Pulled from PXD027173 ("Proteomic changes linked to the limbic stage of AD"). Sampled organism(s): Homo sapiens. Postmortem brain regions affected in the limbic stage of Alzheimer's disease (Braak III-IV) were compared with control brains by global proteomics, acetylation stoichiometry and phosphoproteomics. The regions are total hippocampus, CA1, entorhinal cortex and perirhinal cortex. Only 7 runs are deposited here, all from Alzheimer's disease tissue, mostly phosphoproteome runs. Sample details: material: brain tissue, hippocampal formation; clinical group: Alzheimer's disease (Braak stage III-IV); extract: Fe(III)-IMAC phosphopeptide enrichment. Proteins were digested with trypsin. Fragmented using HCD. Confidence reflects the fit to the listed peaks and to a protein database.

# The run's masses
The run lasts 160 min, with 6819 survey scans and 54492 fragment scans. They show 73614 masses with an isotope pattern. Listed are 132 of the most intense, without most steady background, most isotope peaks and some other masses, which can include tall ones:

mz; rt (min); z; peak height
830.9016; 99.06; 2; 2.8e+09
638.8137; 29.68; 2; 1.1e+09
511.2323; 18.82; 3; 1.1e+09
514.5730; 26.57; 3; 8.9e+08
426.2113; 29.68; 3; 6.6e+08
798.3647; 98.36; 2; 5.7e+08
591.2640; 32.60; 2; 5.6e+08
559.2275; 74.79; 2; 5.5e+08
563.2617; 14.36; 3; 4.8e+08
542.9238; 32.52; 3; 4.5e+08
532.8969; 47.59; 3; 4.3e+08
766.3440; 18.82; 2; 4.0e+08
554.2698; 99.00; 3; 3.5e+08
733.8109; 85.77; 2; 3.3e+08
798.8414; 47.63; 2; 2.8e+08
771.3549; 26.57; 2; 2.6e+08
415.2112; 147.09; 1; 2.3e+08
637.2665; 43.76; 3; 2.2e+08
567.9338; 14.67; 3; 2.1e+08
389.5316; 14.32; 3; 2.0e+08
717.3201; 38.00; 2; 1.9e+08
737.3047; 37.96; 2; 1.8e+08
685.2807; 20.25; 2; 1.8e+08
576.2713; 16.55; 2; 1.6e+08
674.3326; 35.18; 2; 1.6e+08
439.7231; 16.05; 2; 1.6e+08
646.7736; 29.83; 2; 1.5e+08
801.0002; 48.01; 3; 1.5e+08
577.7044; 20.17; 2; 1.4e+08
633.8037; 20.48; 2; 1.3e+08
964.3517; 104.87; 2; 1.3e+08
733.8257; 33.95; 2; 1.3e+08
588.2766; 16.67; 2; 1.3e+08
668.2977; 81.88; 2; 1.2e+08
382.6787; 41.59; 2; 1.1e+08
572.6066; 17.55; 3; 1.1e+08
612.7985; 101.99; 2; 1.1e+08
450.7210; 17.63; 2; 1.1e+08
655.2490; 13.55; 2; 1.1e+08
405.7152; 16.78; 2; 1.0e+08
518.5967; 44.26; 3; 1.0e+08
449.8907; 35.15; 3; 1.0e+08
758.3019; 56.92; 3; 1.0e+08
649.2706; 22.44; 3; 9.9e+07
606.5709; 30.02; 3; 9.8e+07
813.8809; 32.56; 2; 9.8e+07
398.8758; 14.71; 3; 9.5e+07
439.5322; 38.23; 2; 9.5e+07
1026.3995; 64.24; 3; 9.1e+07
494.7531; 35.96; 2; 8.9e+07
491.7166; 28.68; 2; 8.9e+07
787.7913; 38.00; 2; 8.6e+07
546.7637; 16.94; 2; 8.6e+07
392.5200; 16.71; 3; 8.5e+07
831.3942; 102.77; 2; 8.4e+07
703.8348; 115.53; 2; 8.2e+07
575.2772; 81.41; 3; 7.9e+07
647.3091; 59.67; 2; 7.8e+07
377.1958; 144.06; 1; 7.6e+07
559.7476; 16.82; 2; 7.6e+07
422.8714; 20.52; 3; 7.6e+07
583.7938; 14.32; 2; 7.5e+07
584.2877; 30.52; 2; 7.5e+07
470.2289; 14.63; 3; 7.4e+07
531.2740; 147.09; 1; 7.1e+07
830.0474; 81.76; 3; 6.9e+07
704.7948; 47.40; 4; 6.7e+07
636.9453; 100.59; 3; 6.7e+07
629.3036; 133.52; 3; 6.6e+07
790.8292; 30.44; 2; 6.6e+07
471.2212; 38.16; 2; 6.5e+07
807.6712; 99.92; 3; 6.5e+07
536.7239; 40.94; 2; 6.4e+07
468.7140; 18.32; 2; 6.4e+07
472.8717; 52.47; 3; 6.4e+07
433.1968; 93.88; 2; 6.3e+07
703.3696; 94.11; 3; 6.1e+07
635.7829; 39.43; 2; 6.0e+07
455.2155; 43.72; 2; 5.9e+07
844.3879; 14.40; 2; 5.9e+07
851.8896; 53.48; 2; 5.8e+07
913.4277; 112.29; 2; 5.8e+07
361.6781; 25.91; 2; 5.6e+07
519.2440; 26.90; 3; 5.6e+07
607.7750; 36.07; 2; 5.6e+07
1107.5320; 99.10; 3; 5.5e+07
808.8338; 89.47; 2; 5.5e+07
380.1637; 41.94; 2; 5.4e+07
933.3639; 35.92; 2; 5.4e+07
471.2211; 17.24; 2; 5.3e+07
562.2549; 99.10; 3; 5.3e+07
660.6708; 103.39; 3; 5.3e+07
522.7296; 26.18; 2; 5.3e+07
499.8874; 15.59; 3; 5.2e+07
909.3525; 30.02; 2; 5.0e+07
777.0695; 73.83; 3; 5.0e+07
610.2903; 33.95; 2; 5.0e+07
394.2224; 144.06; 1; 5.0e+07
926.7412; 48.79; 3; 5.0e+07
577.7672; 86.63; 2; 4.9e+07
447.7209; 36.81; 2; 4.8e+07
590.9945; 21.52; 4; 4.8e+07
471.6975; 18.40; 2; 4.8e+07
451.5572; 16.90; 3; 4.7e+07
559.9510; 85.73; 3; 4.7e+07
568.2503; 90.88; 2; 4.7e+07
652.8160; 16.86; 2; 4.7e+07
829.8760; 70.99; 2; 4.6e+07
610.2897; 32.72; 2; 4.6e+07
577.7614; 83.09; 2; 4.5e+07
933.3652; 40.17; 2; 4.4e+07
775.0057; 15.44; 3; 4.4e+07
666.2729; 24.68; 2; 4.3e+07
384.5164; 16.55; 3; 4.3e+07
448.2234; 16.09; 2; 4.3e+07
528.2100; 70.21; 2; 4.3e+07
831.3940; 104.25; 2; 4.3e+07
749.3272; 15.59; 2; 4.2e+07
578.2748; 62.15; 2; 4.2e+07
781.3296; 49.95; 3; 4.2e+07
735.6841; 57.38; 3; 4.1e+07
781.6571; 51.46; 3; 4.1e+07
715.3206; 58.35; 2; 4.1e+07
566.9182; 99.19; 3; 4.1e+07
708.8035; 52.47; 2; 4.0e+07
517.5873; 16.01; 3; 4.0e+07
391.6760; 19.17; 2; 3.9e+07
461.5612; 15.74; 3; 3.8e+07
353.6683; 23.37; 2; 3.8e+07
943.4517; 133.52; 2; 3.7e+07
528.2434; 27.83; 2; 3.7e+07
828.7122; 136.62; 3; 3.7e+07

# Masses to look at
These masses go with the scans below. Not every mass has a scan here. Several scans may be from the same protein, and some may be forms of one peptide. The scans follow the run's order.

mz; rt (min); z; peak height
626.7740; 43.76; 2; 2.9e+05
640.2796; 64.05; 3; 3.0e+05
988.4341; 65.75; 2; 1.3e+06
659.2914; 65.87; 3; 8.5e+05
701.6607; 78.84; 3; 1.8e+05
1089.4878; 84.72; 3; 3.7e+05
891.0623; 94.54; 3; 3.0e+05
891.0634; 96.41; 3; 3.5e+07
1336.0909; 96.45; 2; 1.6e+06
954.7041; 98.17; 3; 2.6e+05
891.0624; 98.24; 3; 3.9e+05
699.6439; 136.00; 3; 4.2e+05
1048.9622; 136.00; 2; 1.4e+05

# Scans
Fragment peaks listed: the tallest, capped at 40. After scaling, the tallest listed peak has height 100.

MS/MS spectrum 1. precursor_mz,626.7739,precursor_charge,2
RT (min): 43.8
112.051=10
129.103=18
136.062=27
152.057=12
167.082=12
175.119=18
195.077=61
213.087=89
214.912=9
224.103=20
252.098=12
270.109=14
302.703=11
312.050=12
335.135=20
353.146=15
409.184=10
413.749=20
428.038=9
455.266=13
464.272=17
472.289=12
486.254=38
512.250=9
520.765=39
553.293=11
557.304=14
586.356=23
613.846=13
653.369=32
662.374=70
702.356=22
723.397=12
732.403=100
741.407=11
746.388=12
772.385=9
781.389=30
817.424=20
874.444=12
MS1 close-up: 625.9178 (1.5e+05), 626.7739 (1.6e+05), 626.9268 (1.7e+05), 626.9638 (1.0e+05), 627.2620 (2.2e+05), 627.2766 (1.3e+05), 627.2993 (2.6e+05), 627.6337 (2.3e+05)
Suggested sequence: GGS[Phospho]PGAC[Carbamidomethyl]PALGTK (high)
Source protein: Reticulon-3 (RTN3, O95197)
Assignments: y_1-H2O = 129.103; b_6-H3PO4 = 409.184; y_10²⁺ = 486.254; y_11-H3PO4²⁺ = 520.765; y_6 = 586.356; y_7 = 746.388; y_8 = 817.424; y_9 = 874.444

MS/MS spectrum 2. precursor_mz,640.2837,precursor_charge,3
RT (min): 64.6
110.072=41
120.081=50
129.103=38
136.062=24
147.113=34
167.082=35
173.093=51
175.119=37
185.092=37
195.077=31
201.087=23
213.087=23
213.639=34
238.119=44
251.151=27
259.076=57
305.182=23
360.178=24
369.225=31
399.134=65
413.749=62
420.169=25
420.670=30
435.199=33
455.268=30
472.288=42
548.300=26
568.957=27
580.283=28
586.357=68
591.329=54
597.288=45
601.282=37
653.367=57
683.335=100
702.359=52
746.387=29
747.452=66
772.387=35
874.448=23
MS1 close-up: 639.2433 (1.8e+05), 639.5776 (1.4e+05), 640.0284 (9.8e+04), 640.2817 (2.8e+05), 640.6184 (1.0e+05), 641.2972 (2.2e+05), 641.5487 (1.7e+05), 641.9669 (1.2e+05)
Compared with scan 1, this peptide measures about 666.30 Da heavier. The peaks in common include scan 1's y_6, y_7 and y_9.
Suggested sequence: AEPSAPGGGGS[Phospho]PGAC[Carbamidomethyl]PALGTK (fairly high)
Source protein: Reticulon-3 (RTN3, O95197)
Assignments: y_1-H2O = 129.103; y_1 = 147.113; a_2 = 173.093; b_2 = 201.087; y_3 = 305.182; y_6 = 586.357; y_16-H3PO4²⁺ = 683.335; y_7 = 746.387; y_9 = 874.448

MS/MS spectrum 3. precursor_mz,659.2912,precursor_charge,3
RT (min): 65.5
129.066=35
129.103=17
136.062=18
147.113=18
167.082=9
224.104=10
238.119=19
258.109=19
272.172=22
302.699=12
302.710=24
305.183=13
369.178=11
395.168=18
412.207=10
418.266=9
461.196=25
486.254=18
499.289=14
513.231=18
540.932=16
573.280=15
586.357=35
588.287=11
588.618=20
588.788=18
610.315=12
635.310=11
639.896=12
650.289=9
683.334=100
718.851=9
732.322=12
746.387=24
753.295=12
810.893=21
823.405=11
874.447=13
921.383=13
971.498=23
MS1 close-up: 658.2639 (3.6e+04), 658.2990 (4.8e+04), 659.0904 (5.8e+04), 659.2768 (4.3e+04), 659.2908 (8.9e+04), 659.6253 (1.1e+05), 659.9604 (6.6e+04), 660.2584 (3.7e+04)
Compared with scan 2, the neutral mass is about 57.02 Da heavier. The peaks in common include that scan's y_1, y_3, y_6, y_7 and y_9. Moved by the same mass: that scan's b_2 to 258.109 (b_3 here).
Suggested sequence: GAEPSAPGGGGS[Phospho]PGAC[Carbamidomethyl]PALGTK (high)
Source protein: Reticulon-3 (RTN3, O95197)
Assignments: b_2 = 129.066; y_1-H2O = 129.103; y_1 = 147.113; b_3 = 258.109; y_3 = 305.183; y_4 = 418.266; y_10²⁺ = 486.254; b_6 = 513.231; y_6 = 586.357; y_16-H3PO4²⁺ = 683.334; y_17-H3PO4²⁺ = 718.851; y_16²⁺ = 732.322; y_7 = 746.387; y_19-H3PO4²⁺ = 810.893; y_9 = 874.447; y_10 = 971.498

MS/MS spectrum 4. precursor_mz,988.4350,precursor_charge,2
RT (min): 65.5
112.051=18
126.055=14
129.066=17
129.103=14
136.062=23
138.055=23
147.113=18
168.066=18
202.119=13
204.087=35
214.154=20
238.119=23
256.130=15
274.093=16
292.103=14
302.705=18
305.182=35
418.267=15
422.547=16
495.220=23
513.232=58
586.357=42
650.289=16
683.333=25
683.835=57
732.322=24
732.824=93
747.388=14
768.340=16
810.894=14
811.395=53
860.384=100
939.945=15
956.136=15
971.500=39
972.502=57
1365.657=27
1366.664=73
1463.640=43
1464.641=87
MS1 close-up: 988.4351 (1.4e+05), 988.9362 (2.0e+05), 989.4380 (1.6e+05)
The same neutral mass as scan 3, in a different charge state and at about the same time. Shared peaks include that scan's b_2, b_6, y_1, y_3, y_4, y_6, y_10 and y_16²⁺.
Suggested sequence: GAEPSAPGGGGS[Phospho]PGAC[Carbamidomethyl]PALGTK (fairly high)
Source protein: Reticulon-3 (RTN3, O95197)
Assignments: b_2 = 129.066; y_1-H2O = 129.103; y_1 = 147.113; PSA-H2O internal = 238.119; PSA internal = 256.130; y_3 = 305.182; y_4 = 418.267; b_6-H2O = 495.220; b_6 = 513.232; y_6 = 586.357; y_16-H3PO4²⁺ = 683.333; y_16²⁺ = 732.322; y_19-H3PO4²⁺ = 810.894; y_10 = 971.500; y_16-H3PO4 = 1365.657; y_16 = 1463.640

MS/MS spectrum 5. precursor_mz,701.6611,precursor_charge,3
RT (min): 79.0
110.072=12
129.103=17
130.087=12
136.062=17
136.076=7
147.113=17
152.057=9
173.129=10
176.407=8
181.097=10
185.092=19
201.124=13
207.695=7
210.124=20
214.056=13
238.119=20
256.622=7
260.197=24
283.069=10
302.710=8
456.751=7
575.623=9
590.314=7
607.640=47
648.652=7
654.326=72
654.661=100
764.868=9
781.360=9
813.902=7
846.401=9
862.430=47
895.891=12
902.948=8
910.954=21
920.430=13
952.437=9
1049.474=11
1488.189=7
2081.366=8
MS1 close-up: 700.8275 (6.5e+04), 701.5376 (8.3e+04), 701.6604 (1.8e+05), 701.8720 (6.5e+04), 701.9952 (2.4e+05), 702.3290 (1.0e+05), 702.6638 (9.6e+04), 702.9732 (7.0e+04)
Suggested sequence: TT[Phospho]PPVEVLHENESGGSEIK (medium); T[Phospho]TPPVEVLHENESGGSEIK (very low)
These differ only in where the modification sits.
Source protein: Reticulon-3 (RTN3, O95197)
Assignments (best match): H immonium = 110.072; y_1-H2O = 129.103; y_1-NH3 = 130.087; y_1 = 147.113; b_2-H3PO4 = 185.092; y_2 = 260.197; b_2 = 283.069; y_6 = 590.314; y_17³⁺ = 607.640; y_15²⁺ = 813.902; y_16²⁺ = 862.430; y_17²⁺ = 910.954; y_9 = 920.430; y_10 = 1049.474

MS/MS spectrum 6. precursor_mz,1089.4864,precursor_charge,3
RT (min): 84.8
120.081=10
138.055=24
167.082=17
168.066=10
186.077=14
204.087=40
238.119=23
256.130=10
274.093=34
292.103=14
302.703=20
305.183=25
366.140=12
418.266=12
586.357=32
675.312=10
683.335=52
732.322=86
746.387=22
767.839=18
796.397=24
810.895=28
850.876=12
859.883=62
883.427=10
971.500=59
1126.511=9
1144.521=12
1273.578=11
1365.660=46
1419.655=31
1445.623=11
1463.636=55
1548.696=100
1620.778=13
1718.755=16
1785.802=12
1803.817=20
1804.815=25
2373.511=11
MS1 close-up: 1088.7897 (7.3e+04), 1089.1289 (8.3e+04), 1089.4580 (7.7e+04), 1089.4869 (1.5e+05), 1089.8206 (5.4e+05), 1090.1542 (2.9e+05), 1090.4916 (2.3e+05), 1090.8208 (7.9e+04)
Against scan 4, the neutral mass is about 1290.58 Da heavier. Recurring here: that scan's y_3, y_4, y_6, y_10, y_16 and y_16²⁺. Moved by the same mass: that scan's b_2 to 1419.655 (b_15 here), b_6 to 1803.817 (b_19 here).
Suggested sequence: AATQSHSISSSSFGAEPSAPGGGGS[Phospho]PGAC[Carbamidomethyl]PALGTK (fairly high)
Source protein: Reticulon-3 (RTN3, O95197)
Assignments: F immonium = 120.081; PSA-H2O internal = 238.119; PSA internal = 256.130; y_3 = 305.183; y_4 = 418.266; y_6 = 586.357; y_16-H3PO4²⁺ = 683.335; y_16²⁺ = 732.322; y_7 = 746.387; y_17²⁺ = 767.839; b_8 = 796.397; y_19-H3PO4²⁺ = 810.895; y_19-H2O²⁺ = 850.876; y_19²⁺ = 859.883; b_9 = 883.427; y_10 = 971.500; b_12-H2O = 1126.511; b_12 = 1144.521; b_13-H2O = 1273.578; y_16-H3PO4 = 1365.660; b_15 = 1419.655; y_16-H2O = 1445.623; y_16 = 1463.636; b_16 = 1548.696; y_19-H3PO4 = 1620.778; y_19 = 1718.755; b_19-H2O = 1785.802; b_19 = 1803.817; b_19 M+1 = 1804.815

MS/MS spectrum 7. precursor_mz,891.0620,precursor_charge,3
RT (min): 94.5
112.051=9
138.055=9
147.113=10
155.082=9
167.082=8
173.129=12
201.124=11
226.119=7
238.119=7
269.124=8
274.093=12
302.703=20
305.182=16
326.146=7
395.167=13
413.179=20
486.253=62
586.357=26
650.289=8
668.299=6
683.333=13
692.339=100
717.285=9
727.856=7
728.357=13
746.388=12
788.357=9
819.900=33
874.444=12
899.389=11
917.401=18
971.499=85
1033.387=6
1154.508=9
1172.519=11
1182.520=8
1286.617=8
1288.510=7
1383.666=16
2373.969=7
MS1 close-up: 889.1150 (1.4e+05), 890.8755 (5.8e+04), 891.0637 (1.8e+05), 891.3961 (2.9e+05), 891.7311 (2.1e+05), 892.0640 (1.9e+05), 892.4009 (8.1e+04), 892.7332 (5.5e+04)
Suggested sequence: SISS[Phospho]SSFGAEPSAPGGGGSPGAC[Carbamidomethyl]PALGTK (very low); SIS[Phospho]SSSFGAEPSAPGGGGSPGAC[Carbamidomethyl]PALGTK (very low); SISSS[Phospho]SFGAEPSAPGGGGSPGAC[Carbamidomethyl]PALGTK (very low); SISSSS[Phospho]FGAEPSAPGGGGSPGAC[Carbamidomethyl]PALGTK (very low)
These differ only in where the modification sits.
Source protein: Reticulon-3 (RTN3, O95197)
Assignments (best match): y_1 = 147.113; PG internal = 155.082; a_2 = 173.129; b_2 = 201.124; APG internal = 226.119; PGGG internal = 269.124; y_3 = 305.182; PGGGG internal = 326.146; PGGGGS internal = 413.179; y_10²⁺ = 486.253; y_6 = 586.357; y_16-H2O²⁺ = 683.333; y_16²⁺ = 692.339; y_17²⁺ = 727.856; y_7 = 746.388; y_19²⁺ = 819.900; y_9 = 874.444; y_10 = 971.499; b_10 = 1033.387; y_15 = 1286.617; b_13 = 1288.510; y_16 = 1383.666

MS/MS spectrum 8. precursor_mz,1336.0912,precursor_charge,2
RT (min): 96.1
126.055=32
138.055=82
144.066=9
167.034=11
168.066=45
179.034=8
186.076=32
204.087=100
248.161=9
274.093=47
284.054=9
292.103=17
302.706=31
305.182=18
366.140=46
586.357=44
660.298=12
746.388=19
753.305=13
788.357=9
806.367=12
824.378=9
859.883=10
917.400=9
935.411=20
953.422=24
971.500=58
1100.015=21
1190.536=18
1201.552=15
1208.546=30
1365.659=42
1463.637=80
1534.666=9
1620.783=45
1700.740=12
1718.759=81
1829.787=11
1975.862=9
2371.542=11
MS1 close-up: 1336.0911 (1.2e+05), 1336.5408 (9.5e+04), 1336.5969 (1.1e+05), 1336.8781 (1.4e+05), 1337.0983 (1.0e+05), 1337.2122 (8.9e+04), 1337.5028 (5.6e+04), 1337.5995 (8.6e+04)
Compared with scan 6, the neutral mass is about 595.27 Da lighter. The peaks in common include scan 6's y_3, y_6, y_7, y_10, y_16, y_19 and y_19²⁺. Shifted by that mass: that scan's b_15 to 824.378 (b_9 here), b_16 to 953.422 (b_10 here), b_19 to 1208.546 (b_13 here).
Suggested sequence: SISSSSFGAEPSAPGGGGS[Phospho]PGAC[Carbamidomethyl]PALGTK (fairly high)
Source protein: Reticulon-3 (RTN3, O95197)
Assignments: y_2 = 248.161; y_3 = 305.182; y_6 = 586.357; y_7 = 746.388; b_9-H2O = 806.367; b_9 = 824.378; y_19²⁺ = 859.883; b_10-H2O = 935.411; b_10 = 953.422; y_10 = 971.500; y_25-H3PO4²⁺ = 1100.015; b_13-H2O = 1190.536; b_13 = 1208.546; y_16-H3PO4 = 1365.659; y_16 = 1463.637; y_17 = 1534.666; y_19-H3PO4 = 1620.783; y_19-H2O = 1700.740; y_19 = 1718.759; y_20-H2O = 1829.787; y_22 = 1975.862

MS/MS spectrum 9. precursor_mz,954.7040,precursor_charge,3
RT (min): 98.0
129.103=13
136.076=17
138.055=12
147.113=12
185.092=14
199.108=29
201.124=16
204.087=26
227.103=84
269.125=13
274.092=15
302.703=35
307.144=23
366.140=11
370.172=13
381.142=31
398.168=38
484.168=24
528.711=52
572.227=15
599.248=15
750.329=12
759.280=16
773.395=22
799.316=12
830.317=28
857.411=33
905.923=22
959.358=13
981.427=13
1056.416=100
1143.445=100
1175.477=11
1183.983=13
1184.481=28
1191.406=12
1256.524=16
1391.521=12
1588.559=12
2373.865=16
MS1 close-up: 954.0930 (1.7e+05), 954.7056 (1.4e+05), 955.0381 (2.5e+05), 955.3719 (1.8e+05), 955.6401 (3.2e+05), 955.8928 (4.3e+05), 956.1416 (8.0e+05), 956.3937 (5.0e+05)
Suggested sequence: GNPEPPVS[Phospho]GEMDDNSLSPEAC[Carbamidomethyl]YEC[Carbamidomethyl]K (medium); GNPEPPVSGEMDDNS[Phospho]LSPEAC[Carbamidomethyl]YEC[Carbamidomethyl]K (very low)
These differ only in where the modification sits.
Source protein: Fibrillin-1 (FBN1, P35555)
Assignments (best match): y_1-H2O = 129.103; Y immonium = 136.076; y_1 = 147.113; SP internal = 185.092; PE-CO internal = 199.108; SL internal = 201.124; PE internal = 227.103; b_3 = 269.125; y_2 = 307.144; a_4 = 370.172; b_4-NH3 = 381.142; b_4 = 398.168; y_8²⁺ = 528.711; y_9²⁺ = 572.227; y_4 = 599.248; y_5 = 759.280; y_6 = 830.317; y_7 = 959.358; y_8 = 1056.416; y_9 = 1143.445; y_21-H3PO4²⁺ = 1183.983; y_21-H3PO4²⁺ M+1 = 1184.481; y_10 = 1256.524; b_15-H2O = 1588.559

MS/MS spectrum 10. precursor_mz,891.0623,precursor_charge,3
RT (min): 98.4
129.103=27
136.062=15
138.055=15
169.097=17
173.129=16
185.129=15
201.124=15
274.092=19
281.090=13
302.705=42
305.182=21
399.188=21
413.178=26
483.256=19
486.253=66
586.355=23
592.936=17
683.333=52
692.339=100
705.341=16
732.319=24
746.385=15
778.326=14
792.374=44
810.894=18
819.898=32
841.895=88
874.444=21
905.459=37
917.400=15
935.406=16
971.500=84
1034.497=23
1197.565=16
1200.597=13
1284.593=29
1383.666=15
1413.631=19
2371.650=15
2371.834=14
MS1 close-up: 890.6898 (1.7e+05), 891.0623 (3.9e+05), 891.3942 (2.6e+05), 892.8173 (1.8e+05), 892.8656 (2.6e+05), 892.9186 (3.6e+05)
Suggested sequence: SISSS[Phospho]SFGAEPSAPGGGGSPGAC[Carbamidomethyl]PALGTK (very low); SIS[Phospho]SSSFGAEPSAPGGGGSPGAC[Carbamidomethyl]PALGTK (very low); SISS[Phospho]SSFGAEPSAPGGGGSPGAC[Carbamidomethyl]PALGTK (very low); SISSSS[Phospho]FGAEPSAPGGGGSPGAC[Carbamidomethyl]PALGTK (very low)
These differ only in where the modification sits.
Source protein: Reticulon-3 (RTN3, O95197), if the peptide is right
Assignments (best match): y_1-H2O = 129.103; AP internal = 169.097; a_2 = 173.129; AL internal = 185.129; b_2 = 201.124; y_3 = 305.182; PGGGGS internal = 413.178; y_10²⁺ = 486.253; y_6 = 586.355; y_16-H2O²⁺ = 683.333; y_16²⁺ = 692.339; y_7 = 746.385; y_19-H2O²⁺ = 810.894; y_19²⁺ = 819.898; y_9 = 874.444; b_10-H3PO4 = 935.406; y_10 = 971.500; y_16 = 1383.666

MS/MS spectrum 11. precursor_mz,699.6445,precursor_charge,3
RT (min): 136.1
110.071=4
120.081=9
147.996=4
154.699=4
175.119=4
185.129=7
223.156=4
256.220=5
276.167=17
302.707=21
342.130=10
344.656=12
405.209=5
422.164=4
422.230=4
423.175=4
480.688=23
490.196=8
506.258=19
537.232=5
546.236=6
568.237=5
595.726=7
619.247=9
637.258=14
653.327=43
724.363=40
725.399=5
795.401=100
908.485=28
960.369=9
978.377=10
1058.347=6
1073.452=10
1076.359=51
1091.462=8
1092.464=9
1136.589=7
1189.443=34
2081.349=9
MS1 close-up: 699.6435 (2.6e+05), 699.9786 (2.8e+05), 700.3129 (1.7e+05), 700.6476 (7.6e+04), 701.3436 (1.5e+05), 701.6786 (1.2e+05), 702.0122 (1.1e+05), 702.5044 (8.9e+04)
Suggested sequence: HIDDSS[Phospho]PEDLIAAFTETR (high)
Source protein: Reticulon-3 (RTN3, O95197)
Assignments: H immonium = 110.071; F immonium = 120.081; y_1 = 175.119; IA internal = 185.129; a_2 = 223.156; y_2 = 276.167; PED internal = 342.130; y_3 = 405.209; y_4 = 506.258; b_10-H3PO4²⁺ = 546.236; b_5 = 568.237; b_6-H3PO4 = 637.258; y_5 = 653.327; y_6 = 724.363; y_7 = 795.401; y_8 = 908.485; b_9-H3PO4 = 978.377; b_9-H2O = 1058.347; b_9 = 1076.359; b_10-H3PO4 = 1091.462; b_10-H3PO4 M+1 = 1092.464; y_10 = 1136.589; b_10 = 1189.443

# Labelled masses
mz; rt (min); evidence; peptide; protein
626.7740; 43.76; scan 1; GGS[Phospho]PGAC[Carbamidomethyl]PALGTK; RTN3
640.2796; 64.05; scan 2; AEPSAPGGGGS[Phospho]PGAC[Carbamidomethyl]PALGTK; RTN3
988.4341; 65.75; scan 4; GAEPSAPGGGGS[Phospho]PGAC[Carbamidomethyl]PALGTK; RTN3
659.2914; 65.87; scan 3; GAEPSAPGGGGS[Phospho]PGAC[Carbamidomethyl]PALGTK; RTN3
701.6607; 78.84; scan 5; TT[Phospho]PPVEVLHENESGGSEIK (site uncertain); RTN3
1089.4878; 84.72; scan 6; AATQSHSISSSSFGAEPSAPGGGGS[Phospho]PGAC[Carbamidomethyl]PALGTK; RTN3
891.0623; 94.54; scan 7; SISS[Phospho]SSFGAEPSAPGGGGSPGAC[Carbamidomethyl]PALGTK (site uncertain); RTN3
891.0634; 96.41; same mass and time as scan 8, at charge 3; SISSSSFGAEPSAPGGGGS[Phospho]PGAC[Carbamidomethyl]PALGTK; RTN3
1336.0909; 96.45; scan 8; SISSSSFGAEPSAPGGGGS[Phospho]PGAC[Carbamidomethyl]PALGTK; RTN3
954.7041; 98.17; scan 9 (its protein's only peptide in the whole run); GNPEPPVS[Phospho]GEMDDNSLSPEAC[Carbamidomethyl]YEC[Carbamidomethyl]K (site uncertain); FBN1 (rests on one peptide)
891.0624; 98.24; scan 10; SISSS[Phospho]SFGAEPSAPGGGGSPGAC[Carbamidomethyl]PALGTK (only a guess); RTN3, if the peptide is right
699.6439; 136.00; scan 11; HIDDSS[Phospho]PEDLIAAFTETR; RTN3
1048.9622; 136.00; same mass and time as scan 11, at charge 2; HIDDSS[Phospho]PEDLIAAFTETR; RTN3

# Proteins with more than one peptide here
- Scans 1, 2, 3, 4, 5, 6, 7, 8 and 11: 7 peptides of Reticulon-3 (RTN3, O95197). These scans cover residues 6-40, 645-662 and 686-704 of its 1032 residues. Scan 10 may belong here too.